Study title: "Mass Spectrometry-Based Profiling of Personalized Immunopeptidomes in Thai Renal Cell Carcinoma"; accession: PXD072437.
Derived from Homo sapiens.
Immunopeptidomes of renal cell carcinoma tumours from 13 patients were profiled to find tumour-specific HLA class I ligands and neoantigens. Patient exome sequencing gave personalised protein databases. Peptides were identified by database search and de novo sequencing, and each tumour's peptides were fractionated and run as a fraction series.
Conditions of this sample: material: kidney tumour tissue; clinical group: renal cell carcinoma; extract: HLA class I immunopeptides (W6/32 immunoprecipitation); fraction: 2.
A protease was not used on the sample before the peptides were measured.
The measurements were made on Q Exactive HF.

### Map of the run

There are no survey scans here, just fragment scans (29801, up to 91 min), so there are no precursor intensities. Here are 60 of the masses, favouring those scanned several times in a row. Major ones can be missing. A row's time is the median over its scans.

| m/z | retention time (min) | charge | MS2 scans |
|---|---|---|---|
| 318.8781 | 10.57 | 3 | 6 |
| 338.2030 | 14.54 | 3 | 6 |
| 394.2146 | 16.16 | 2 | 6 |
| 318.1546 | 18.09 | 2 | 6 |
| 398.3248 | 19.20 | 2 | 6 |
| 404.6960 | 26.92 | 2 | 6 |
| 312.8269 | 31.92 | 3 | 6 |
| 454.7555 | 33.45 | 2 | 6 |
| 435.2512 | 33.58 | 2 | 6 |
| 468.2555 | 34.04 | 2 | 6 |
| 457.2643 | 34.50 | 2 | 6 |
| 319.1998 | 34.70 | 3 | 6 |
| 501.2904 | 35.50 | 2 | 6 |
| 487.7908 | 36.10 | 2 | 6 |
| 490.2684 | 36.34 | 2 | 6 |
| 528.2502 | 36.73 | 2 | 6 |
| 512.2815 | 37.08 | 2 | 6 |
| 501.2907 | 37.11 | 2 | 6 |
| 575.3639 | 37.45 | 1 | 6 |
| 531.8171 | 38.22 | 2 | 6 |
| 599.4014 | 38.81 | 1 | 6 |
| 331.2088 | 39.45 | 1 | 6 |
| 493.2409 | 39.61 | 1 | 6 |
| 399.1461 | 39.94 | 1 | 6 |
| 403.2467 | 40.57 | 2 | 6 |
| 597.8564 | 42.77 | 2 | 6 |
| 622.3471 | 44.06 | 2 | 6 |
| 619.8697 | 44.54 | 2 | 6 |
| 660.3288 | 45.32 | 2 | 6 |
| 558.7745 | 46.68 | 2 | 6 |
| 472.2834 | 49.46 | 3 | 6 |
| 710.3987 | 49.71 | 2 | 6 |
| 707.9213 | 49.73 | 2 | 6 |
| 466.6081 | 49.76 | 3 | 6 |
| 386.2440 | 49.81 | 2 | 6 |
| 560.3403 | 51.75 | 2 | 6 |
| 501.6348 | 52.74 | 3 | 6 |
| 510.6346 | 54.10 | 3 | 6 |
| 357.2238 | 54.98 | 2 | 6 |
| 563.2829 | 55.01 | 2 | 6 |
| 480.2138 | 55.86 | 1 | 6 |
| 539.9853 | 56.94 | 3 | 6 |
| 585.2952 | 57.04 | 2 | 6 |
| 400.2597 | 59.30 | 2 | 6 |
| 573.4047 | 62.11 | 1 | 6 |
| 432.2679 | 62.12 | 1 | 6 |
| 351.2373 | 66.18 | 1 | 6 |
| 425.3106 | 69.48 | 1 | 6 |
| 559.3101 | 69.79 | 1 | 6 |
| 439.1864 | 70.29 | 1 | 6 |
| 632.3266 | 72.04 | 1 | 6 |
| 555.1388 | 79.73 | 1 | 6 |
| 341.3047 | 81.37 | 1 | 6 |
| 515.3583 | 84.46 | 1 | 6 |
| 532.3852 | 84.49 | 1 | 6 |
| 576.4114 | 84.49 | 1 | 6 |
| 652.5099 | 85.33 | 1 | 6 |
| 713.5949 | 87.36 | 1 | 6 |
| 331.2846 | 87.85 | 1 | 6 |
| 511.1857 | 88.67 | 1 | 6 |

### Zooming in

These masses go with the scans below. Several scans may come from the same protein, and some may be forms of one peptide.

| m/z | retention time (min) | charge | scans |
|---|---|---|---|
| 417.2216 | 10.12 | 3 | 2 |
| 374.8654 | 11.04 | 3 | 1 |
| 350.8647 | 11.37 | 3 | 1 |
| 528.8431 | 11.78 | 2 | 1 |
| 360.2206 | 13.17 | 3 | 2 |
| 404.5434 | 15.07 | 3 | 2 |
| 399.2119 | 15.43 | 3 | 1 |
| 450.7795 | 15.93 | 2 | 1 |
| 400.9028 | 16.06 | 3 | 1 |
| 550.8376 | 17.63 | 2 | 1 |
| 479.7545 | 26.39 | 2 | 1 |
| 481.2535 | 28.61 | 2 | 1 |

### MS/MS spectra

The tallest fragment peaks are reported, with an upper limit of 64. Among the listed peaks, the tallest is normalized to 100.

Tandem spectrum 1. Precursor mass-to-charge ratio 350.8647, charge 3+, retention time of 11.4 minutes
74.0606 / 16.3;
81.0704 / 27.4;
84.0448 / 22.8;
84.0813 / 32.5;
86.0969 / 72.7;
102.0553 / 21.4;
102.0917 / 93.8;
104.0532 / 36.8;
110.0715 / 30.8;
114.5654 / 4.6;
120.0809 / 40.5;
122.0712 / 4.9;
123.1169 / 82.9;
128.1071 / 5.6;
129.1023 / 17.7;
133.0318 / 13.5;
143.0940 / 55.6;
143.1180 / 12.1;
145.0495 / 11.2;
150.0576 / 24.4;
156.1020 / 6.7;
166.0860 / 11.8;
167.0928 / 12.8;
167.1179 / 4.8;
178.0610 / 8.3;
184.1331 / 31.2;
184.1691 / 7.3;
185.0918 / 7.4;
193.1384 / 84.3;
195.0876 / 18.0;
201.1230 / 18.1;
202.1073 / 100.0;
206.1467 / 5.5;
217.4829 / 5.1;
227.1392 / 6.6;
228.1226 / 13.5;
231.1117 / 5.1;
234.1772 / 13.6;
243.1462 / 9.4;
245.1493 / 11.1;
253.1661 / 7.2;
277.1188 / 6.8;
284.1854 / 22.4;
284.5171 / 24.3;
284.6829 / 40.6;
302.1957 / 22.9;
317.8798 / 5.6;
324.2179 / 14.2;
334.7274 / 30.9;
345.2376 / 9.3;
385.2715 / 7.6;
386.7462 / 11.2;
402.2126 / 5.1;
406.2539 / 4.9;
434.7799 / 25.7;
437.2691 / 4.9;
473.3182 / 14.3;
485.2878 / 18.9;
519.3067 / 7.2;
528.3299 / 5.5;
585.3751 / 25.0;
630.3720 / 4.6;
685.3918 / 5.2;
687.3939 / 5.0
Fragment matches: 150.06 is y1 | 201.12 is b3^2+ | 630.37 is b5 | 687.39 is b6 | 253.17 is b2-17 | 74.06 is immonium T | 84.08 is immonium K-17 | 86.10 is immonium L/I | 104.05 is immonium M
Candidate sequences:
* IRMTKGITM (0.90)
Source protein: Talin-1 (TLN1, Q9Y490) (or a close relative)

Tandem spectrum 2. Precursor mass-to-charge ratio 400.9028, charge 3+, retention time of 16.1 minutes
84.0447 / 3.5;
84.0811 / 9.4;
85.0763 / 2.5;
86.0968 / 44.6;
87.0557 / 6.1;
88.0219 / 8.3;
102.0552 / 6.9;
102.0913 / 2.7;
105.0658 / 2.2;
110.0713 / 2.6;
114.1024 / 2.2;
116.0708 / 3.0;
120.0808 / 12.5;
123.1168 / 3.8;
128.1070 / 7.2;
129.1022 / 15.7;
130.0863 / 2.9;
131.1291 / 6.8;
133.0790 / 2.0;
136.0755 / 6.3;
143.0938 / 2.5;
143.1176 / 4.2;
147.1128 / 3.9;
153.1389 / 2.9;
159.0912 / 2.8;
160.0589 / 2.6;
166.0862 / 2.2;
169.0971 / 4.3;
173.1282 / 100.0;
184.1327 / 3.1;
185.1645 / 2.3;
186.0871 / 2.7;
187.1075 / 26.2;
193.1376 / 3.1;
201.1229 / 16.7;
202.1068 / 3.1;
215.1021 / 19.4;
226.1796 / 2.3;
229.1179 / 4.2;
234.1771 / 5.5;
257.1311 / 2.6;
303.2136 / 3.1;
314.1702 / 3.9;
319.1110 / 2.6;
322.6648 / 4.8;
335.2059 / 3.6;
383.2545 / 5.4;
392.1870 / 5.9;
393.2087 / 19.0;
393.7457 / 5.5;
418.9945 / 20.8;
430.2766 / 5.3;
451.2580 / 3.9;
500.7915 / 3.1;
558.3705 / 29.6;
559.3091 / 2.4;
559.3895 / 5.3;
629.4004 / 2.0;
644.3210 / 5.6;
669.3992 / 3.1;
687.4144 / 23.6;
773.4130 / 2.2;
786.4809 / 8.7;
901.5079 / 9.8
Fragment matches: 147.11 is y1 | 303.21 is y2 | 558.37 is y5 | 687.41 is y6 | 786.48 is y7 | 393.75 is y7^2+ | 901.51 is y8 | 451.26 is y8^2+ | 500.79 is y9^2+ | 201.12 is b2 | 129.10 is y1-18 | 130.09 is y1-17 | 669.40 is y6-18 | 335.21 is y6-18^2+ | 173.13 is a2 | 187.11 is int VD-28 | 215.10 is int VD | 229.12 is int VE | 314.17 is int VDV | 84.04 is immonium E-18 | 84.08 is immonium K-17 | 86.10 is immonium L/I | 102.06 is immonium E
Candidate sequences:
* SIVDVEGVVRK (0.99)
Source protein: Aspartate--tRNA ligase, cytoplasmic (DARS1, P14868)

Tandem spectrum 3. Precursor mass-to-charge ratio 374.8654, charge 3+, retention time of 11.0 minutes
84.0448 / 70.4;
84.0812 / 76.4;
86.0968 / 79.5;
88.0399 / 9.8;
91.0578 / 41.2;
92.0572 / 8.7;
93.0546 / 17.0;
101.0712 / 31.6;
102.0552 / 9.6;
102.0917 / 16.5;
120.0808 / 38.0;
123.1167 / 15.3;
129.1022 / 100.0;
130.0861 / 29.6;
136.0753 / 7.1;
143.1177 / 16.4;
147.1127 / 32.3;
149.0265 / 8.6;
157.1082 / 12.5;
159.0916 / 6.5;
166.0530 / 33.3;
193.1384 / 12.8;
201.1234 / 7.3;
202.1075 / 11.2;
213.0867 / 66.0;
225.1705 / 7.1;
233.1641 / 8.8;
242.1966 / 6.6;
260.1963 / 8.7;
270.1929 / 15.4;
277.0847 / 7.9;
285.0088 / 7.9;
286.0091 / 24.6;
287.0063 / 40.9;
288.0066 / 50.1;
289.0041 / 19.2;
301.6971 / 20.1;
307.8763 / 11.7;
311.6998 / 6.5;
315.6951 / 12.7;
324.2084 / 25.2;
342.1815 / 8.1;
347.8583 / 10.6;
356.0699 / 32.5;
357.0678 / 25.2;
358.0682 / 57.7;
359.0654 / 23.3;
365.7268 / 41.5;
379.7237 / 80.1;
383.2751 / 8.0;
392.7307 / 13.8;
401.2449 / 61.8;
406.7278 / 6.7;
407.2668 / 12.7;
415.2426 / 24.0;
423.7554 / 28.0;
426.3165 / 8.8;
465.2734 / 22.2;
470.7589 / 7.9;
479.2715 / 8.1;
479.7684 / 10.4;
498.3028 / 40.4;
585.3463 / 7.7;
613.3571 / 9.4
Fragment matches: 166.05 is y1 | 157.11 is b2^2+ | 315.70 is b5^2+ | 379.72 is b6^2+ | 415.24 is b7^2+ | 479.27 is b8^2+ | 102.06 is y1-64 | 277.08 is y2-17 | 613.36 is b5-17 | 406.73 is b7-17^2+ | 470.76 is b8-17^2+ | 84.04 is immonium Q-17 | 86.10 is immonium L/I | 101.07 is immonium Q | 120.08 is immonium F
Candidate sequences:
* RRFGIQAQM[Oxidation] (0.95)
Source protein: Proteasome subunit beta type-3 (PSMB3, P49720)

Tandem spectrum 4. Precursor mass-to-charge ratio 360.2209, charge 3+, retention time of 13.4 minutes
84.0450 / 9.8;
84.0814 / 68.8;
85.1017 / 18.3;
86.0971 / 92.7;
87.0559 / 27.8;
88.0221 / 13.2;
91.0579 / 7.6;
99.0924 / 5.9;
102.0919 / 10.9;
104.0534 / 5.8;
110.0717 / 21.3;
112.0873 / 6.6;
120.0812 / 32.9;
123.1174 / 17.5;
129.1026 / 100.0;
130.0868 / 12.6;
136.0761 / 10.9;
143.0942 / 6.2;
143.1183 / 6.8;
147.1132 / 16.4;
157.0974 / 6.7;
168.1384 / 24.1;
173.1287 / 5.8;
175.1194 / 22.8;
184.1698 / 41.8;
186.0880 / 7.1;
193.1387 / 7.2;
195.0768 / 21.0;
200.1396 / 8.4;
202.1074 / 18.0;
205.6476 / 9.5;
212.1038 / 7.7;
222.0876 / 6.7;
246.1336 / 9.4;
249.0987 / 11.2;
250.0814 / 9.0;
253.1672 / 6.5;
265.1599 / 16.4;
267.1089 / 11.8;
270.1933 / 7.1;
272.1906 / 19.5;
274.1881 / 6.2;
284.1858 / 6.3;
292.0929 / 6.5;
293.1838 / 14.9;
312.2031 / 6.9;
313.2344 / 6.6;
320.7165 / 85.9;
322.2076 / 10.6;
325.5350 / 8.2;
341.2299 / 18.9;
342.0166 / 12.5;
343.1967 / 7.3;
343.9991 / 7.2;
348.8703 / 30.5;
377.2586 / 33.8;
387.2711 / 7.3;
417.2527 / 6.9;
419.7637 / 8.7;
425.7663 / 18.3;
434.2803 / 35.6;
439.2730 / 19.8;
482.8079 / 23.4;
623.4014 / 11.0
Fragment matches: 175.12 is y1 | 274.19 is y2 | 387.27 is y3 | 272.19 is y4^2+ | 320.72 is y5^2+ | 377.26 is y6^2+ | 434.28 is y7^2+ | 482.81 is y8^2+ | 322.21 is y8^3+ | 212.10 is b2 | 623.40 is y5-17 | 312.20 is y5-17^2+ | 425.77 is y7-17^2+ | 195.08 is b2-17 | 87.06 is a1 | 86.10 is immonium L/I | 112.09 is immonium R-17
Candidate sequences:
* NPNLPRLVR (0.99)
Source protein: Albumin (ALB, P02768)

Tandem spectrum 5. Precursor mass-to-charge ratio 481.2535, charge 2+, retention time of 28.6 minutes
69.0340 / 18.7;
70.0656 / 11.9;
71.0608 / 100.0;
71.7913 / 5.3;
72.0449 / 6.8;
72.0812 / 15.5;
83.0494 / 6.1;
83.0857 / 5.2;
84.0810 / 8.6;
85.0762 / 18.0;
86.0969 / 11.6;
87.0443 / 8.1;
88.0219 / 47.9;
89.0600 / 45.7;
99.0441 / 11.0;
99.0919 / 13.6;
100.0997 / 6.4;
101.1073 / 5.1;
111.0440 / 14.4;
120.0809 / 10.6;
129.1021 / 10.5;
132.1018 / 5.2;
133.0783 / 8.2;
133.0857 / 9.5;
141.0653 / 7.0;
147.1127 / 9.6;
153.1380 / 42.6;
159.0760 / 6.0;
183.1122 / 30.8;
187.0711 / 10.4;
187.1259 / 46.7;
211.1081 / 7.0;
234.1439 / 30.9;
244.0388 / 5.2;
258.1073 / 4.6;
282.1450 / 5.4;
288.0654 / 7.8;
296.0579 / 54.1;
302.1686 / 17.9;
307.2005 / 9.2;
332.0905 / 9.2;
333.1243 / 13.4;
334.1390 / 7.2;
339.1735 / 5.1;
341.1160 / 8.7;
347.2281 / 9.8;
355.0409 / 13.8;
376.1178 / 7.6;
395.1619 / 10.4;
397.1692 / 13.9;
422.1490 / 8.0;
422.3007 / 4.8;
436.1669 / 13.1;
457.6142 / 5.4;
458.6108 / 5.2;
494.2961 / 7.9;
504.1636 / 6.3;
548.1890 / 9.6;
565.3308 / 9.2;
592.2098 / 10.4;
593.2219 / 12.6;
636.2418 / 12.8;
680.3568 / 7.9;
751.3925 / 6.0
Fragment matches: 147.11 is y1 | 234.14 is y2 | 347.23 is y3 | 494.30 is y4 | 565.33 is y5 | 680.36 is y6 | 751.39 is y7 | 211.11 is b2 | 282.15 is b3 | 397.17 is b4 | 129.10 is y1-18 | 183.11 is a2 | 72.08 is immonium V | 84.08 is immonium K-17 | 86.10 is immonium L/I | 101.11 is immonium K | 120.08 is immonium F
Candidate sequences:
* [Gln->pyro-Glu]-QVADAFLSK (0.99)
Source protein: Conserved oligomeric Golgi complex subunit 6 (COG6, Q9Y2V7)

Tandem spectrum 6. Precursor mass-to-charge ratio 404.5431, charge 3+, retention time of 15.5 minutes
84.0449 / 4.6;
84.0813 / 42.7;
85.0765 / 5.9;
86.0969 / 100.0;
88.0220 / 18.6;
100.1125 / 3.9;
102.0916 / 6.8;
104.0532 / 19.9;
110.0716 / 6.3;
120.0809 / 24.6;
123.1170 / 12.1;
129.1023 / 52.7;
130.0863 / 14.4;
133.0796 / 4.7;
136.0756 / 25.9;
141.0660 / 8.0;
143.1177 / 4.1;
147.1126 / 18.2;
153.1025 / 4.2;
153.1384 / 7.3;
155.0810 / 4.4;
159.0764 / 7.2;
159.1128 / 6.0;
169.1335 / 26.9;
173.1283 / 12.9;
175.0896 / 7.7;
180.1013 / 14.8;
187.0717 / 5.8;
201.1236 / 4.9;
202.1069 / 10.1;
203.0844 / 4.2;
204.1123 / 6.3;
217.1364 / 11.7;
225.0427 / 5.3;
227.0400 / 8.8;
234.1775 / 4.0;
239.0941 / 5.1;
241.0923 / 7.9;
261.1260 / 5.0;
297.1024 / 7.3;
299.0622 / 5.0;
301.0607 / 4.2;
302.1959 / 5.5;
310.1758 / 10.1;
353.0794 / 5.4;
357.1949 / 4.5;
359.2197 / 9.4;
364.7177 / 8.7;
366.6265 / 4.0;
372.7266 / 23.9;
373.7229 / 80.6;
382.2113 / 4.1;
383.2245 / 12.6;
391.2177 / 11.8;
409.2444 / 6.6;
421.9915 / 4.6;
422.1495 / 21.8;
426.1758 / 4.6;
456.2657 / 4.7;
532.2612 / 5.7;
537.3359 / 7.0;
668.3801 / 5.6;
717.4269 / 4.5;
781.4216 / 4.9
Fragment matches: 147.11 is y1 | 310.18 is y2 | 409.24 is y3 | 537.34 is y4 | 668.38 is y5 | 261.13 is b2 | 129.10 is y1-18 | 130.09 is y1-17 | 357.19 is int PMK | 456.27 is int PMKV | 84.08 is immonium K-17 | 86.10 is immonium L/I | 104.05 is immonium M | 136.08 is immonium Y
Candidate sequences:
* LM[Oxidation]ADPMKVYK (0.85)
* LMADPM[Oxidation]KVYK (0.10)
Localization is not certain.
Source protein: Nuclear receptor corepressor 2 (NCOR2, Q9Y618)

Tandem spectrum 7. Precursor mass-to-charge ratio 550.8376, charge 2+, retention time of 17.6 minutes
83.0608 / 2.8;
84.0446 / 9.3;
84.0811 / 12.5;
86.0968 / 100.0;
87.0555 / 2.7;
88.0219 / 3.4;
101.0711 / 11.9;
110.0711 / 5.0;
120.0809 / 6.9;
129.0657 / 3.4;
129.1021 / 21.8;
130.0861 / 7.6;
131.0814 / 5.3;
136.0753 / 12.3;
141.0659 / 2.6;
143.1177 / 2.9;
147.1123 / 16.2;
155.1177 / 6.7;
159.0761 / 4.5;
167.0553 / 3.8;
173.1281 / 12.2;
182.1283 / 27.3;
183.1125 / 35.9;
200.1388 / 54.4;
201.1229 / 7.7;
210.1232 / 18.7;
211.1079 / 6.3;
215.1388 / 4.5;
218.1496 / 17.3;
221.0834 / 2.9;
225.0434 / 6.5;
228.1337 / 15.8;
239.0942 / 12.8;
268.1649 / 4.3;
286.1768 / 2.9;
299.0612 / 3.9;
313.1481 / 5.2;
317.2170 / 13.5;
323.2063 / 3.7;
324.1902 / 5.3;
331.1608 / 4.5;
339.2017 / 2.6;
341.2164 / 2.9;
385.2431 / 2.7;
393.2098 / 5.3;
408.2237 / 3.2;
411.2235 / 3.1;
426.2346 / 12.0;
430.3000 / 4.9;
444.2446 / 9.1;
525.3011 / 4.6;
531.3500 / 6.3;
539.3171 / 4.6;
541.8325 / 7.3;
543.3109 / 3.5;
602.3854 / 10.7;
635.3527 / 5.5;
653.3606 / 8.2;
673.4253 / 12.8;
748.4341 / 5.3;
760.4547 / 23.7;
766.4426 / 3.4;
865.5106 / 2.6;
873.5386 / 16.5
Fragment matches: 147.11 is y1 | 218.15 is y2 | 317.22 is y3 | 430.30 is y4 | 531.35 is y5 | 602.39 is y6 | 673.43 is y7 | 760.45 is y8 | 873.54 is y9 | 228.13 is b2 | 341.22 is b3 | 129.10 is y1-18 | 130.09 is y1-17 | 201.12 is y2-17 | 210.12 is b2-18 | 211.11 is b2-17 | 323.21 is b3-18 | 324.19 is b3-17 | 411.22 is b4-17 | 653.36 is b7-18 | 766.44 is b8-18 | 865.51 is b9-18 | 101.07 is a1 | 200.14 is a2 | 541.83 is p-18^2+ | 131.08 is int SA-28 | 141.07 is int SA-18 | 159.08 is int SA | 215.14 is int TI | 268.16 is int ATI-18 | 286.18 is int ATI | 331.16 is int SAAT | 385.24 is int ATIV | 84.04 is immonium Q-17 | 84.08 is immonium K-17 | 86.10 is immonium L/I
Candidate sequences:
* QVLSAATIVAK (0.99)
Source protein: Talin-1 (TLN1, Q9Y490) (or a close relative)

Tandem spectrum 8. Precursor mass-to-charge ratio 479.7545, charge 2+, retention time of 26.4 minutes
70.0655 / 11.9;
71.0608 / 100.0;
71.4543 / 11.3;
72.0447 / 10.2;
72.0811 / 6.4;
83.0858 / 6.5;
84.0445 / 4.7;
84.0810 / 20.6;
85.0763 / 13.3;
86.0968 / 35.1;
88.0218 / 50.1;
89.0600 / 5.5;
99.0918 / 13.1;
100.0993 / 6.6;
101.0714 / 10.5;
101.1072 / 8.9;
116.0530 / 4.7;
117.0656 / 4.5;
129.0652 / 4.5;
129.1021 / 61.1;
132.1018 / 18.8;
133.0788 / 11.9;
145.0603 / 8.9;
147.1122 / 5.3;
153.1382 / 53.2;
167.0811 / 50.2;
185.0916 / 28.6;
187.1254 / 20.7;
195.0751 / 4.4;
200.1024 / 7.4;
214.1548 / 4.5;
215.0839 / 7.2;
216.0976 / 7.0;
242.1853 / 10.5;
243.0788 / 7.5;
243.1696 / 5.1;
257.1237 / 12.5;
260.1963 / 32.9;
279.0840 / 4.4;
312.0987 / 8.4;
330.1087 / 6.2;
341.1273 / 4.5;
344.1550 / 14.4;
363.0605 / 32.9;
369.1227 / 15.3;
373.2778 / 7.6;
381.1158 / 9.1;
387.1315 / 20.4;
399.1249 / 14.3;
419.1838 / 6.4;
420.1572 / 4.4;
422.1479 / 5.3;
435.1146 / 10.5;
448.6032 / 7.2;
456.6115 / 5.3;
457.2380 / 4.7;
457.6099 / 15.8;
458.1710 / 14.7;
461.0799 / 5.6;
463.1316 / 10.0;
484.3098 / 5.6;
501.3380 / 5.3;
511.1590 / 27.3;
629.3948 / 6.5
Fragment matches: 132.10 is y1 | 260.20 is y2 | 373.28 is y3 | 501.34 is y4 | 629.39 is y6 | 243.08 is b2 | 330.11 is b3 | 387.13 is b4 | 458.17 is b5 | 242.19 is y2-18 | 243.17 is y2-17 | 484.31 is y4-17 | 312.10 is b3-18 | 369.12 is b4-18 | 84.04 is a1 | 215.08 is a2 | 216.10 is int SGA | 257.12 is int GAQ | 344.16 is int SGAQ | 84.08 is immonium K-17 | 86.10 is immonium L/I | 101.07 is immonium Q | 101.11 is immonium K
Candidate sequences:
* [Gln->pyro-Glu]-QMSGAQIKI (0.99)
Source protein: Poly(rC)-binding protein 1 (PCBP1, Q15365) (or a close relative)

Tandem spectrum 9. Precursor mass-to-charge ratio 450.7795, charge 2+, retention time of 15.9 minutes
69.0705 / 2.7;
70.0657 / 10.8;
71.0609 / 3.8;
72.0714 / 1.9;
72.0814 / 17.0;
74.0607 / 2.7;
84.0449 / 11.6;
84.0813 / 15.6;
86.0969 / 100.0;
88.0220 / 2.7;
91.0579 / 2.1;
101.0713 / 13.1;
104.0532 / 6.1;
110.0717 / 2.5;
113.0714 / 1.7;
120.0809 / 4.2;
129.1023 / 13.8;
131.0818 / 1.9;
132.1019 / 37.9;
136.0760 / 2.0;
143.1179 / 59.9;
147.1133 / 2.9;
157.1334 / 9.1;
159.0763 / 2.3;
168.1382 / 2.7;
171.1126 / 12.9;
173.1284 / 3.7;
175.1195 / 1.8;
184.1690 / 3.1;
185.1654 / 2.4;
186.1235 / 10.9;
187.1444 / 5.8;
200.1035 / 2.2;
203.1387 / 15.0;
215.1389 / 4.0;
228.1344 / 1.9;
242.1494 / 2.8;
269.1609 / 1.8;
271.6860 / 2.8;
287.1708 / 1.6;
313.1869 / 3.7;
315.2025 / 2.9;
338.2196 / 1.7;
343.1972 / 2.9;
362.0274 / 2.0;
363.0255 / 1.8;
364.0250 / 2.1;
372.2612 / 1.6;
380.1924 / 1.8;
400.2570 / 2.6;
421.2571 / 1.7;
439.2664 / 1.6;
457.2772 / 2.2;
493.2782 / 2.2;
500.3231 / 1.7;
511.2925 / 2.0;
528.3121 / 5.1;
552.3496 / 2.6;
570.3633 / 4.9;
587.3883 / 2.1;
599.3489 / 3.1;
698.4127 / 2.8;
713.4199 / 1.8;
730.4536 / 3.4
Fragment matches: 132.10 is y1 | 203.14 is y2 | 730.45 is y7 | 171.11 is b2 | 228.13 is b3 | 457.28 is b5 | 570.36 is b6 | 698.41 is b7 | 313.19 is y3-18 | 713.42 is y7-17 | 338.22 is b4-18 | 439.27 is b5-18 | 552.35 is b6-18 | 143.12 is a2 | 186.12 is int GK | 187.14 is int TI-28 | 200.10 is int QA | 215.14 is int TI | 242.15 is int IQ | 269.16 is int GKT-18 | 287.17 is int GKT | 343.20 is int TIQ | 400.26 is int LGKT | 74.06 is immonium T | 84.04 is immonium Q-17 | 84.08 is immonium K-17 | 86.10 is immonium L/I | 101.07 is immonium Q
Candidate sequences:
* GLGKTIQAI (0.98)
Source protein: DNA annealing helicase and endonuclease ZRANB3 (ZRANB3, Q5FWF4) (or a close relative)

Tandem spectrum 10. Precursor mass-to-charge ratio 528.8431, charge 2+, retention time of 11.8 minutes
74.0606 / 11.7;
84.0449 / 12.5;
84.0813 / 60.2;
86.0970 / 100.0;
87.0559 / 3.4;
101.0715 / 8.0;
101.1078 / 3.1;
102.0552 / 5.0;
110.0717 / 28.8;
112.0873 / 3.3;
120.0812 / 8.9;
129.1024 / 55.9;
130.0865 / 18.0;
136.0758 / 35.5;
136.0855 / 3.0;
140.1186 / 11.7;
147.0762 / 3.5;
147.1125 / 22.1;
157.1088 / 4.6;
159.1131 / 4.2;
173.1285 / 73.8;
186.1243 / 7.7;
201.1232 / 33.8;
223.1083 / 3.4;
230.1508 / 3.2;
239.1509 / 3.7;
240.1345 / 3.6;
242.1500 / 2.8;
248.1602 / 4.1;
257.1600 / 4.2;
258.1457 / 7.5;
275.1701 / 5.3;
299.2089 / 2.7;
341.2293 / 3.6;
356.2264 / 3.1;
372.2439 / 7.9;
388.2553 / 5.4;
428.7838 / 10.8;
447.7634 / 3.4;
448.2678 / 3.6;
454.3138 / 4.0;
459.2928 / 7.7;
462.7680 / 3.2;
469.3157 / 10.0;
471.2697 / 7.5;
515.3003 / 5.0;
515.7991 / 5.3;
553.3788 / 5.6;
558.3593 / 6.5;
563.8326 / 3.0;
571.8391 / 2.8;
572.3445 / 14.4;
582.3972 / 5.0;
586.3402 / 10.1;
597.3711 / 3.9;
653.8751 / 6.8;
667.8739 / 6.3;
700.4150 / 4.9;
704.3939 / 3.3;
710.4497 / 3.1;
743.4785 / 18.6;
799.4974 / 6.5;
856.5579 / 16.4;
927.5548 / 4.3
Fragment matches: 147.11 is y1 | 275.17 is y2 | 388.26 is y3 | 459.29 is y4 | 558.36 is y5 | 743.48 is y7 | 372.24 is y7^2+ | 856.56 is y8 | 428.78 is y8^2+ | 201.12 is b2 | 129.10 is y1-18 | 130.09 is y1-17 | 257.16 is y2-18 | 258.15 is y2-17 | 173.13 is a2 | 186.12 is int GK | 242.15 is int IQ | 299.21 is int IGK | 356.23 is int GKVA | 84.04 is immonium Q-17 | 84.08 is immonium K-17 | 86.10 is immonium L/I | 101.07 is immonium Q | 101.11 is immonium K
Candidate sequences:
* SIIGKVAIQK (0.99)
Source protein: Ras GTPase-activating protein 3 (RASA3, Q14644)

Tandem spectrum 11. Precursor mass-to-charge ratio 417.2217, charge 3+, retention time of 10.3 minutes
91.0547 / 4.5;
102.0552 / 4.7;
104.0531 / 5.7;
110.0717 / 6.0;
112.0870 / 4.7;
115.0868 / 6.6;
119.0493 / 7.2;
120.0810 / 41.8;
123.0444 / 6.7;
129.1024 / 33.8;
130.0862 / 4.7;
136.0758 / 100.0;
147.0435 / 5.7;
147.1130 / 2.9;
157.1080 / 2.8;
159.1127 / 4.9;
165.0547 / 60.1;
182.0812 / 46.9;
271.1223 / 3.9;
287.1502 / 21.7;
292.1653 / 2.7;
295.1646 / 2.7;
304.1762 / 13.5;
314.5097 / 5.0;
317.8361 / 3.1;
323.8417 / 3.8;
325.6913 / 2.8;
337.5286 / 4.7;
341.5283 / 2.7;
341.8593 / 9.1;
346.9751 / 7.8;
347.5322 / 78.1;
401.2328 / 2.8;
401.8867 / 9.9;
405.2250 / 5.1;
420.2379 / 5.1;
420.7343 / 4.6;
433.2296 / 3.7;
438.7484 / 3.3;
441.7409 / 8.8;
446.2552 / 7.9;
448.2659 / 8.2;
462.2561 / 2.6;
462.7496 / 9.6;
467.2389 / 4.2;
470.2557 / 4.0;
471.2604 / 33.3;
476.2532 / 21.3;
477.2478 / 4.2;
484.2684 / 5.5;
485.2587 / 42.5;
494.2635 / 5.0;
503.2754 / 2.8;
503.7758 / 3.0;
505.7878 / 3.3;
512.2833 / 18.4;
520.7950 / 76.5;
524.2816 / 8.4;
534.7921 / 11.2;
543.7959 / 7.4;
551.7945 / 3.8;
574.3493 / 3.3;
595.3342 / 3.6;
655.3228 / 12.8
Fragment matches: 182.08 is y1 | 524.28 is y4 | 655.32 is y5 | 551.79 is y8^2+ | 304.18 is b2 | 467.24 is b3 | 595.33 is b4 | 441.74 is b6^2+ | 485.26 is b7^2+ | 534.79 is b8^2+ | 287.15 is b2-17 | 433.23 is b6-17^2+ | 476.25 is b7-18^2+ | 292.17 is int YK | 448.27 is int RYK | 503.28 is int KMRS | 104.05 is immonium M | 112.09 is immonium R-17 | 120.08 is immonium F | 136.08 is immonium Y
Candidate sequences:
* FRYKMRSVY (0.99)
Source protein: Large ribosomal subunit protein uL6 (RPL9, P32969)

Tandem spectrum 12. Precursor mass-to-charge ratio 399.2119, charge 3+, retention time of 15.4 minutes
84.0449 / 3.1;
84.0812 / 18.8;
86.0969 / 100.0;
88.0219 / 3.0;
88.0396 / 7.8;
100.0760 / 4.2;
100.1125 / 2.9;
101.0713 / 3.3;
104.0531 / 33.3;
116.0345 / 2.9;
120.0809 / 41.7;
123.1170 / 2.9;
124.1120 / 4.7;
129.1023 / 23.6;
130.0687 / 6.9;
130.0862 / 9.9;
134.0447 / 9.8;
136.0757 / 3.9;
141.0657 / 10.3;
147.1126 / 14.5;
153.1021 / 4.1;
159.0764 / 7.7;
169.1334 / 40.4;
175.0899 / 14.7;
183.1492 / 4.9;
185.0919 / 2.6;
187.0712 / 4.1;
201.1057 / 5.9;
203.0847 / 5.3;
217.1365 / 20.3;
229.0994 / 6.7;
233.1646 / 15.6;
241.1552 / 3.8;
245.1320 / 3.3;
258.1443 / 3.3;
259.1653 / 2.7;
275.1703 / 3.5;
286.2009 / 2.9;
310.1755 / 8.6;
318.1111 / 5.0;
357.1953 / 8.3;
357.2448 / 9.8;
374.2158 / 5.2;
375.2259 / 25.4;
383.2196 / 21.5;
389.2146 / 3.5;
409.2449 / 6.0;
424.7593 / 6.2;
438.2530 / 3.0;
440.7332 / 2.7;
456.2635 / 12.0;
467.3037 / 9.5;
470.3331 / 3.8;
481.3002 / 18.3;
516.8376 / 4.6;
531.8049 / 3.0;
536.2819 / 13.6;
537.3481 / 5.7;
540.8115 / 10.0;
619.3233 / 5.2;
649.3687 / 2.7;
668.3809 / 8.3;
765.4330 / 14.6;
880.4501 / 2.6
Compared with scan 6, this peptide measures about 15.99 Da lighter. The peaks in common include scan 6's y1, y2, y3 and y5. Shifted by that mass: scan 6's b2 to 245.13.
Fragment matches: 147.11 is y1 | 310.18 is y2 | 409.24 is y3 | 668.38 is y5 | 765.43 is y6 | 383.22 is y6^2+ | 440.73 is y7^2+ | 245.13 is b2 | 129.10 is y1-18 | 130.09 is y1-17 | 217.14 is a2 | 318.11 is int MAD | 357.20 is int PMK | 456.26 is int PMKV | 619.32 is int PMKVY | 84.08 is immonium K-17 | 86.10 is immonium L/I | 88.04 is immonium D | 104.05 is immonium M | 136.08 is immonium Y
Candidate sequences:
* LMADPMKVYK (0.99)
Source protein: Nuclear receptor corepressor 2 (NCOR2, Q9Y618)

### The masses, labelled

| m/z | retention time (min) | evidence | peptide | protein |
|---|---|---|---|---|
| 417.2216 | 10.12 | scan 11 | FRYKMRSVY | RPL9 |
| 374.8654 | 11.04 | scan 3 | RRFGIQAQM[Oxidation] | PSMB3 |
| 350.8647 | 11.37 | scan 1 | IRMTKGITM | TLN1 (or a close relative) |
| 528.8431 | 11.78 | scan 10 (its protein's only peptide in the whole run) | SIIGKVAIQK | RASA3 (rests on one peptide) |
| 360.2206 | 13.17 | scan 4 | NPNLPRLVR | ALB |
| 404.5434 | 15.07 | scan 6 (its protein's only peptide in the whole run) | LM[Oxidation]ADPMKVYK (site uncertain) | NCOR2 (rests on one peptide) |
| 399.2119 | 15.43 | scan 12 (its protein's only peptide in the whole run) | LMADPMKVYK | NCOR2 (rests on one peptide) |
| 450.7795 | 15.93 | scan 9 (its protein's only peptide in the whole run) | GLGKTIQAI | ZRANB3 (or a close relative) (rests on one peptide) |
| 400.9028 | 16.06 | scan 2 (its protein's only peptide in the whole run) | SIVDVEGVVRK | DARS1 (rests on one peptide) |
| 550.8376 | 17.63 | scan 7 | QVLSAATIVAK | TLN1 (or a close relative) |
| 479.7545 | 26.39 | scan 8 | [Gln->pyro-Glu]-QMSGAQIKI | PCBP1 (or a close relative) |
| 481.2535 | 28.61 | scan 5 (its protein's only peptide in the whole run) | [Gln->pyro-Glu]-QVADAFLSK | COG6 (rests on one peptide) |

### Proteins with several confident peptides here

- Scans 1 and 7: 2 peptides of Talin-1 (TLN1, Q9Y490). These scans cover residues 1490-1500 and 2176-2184 of its 2541 residues. Each could also come from a close relative.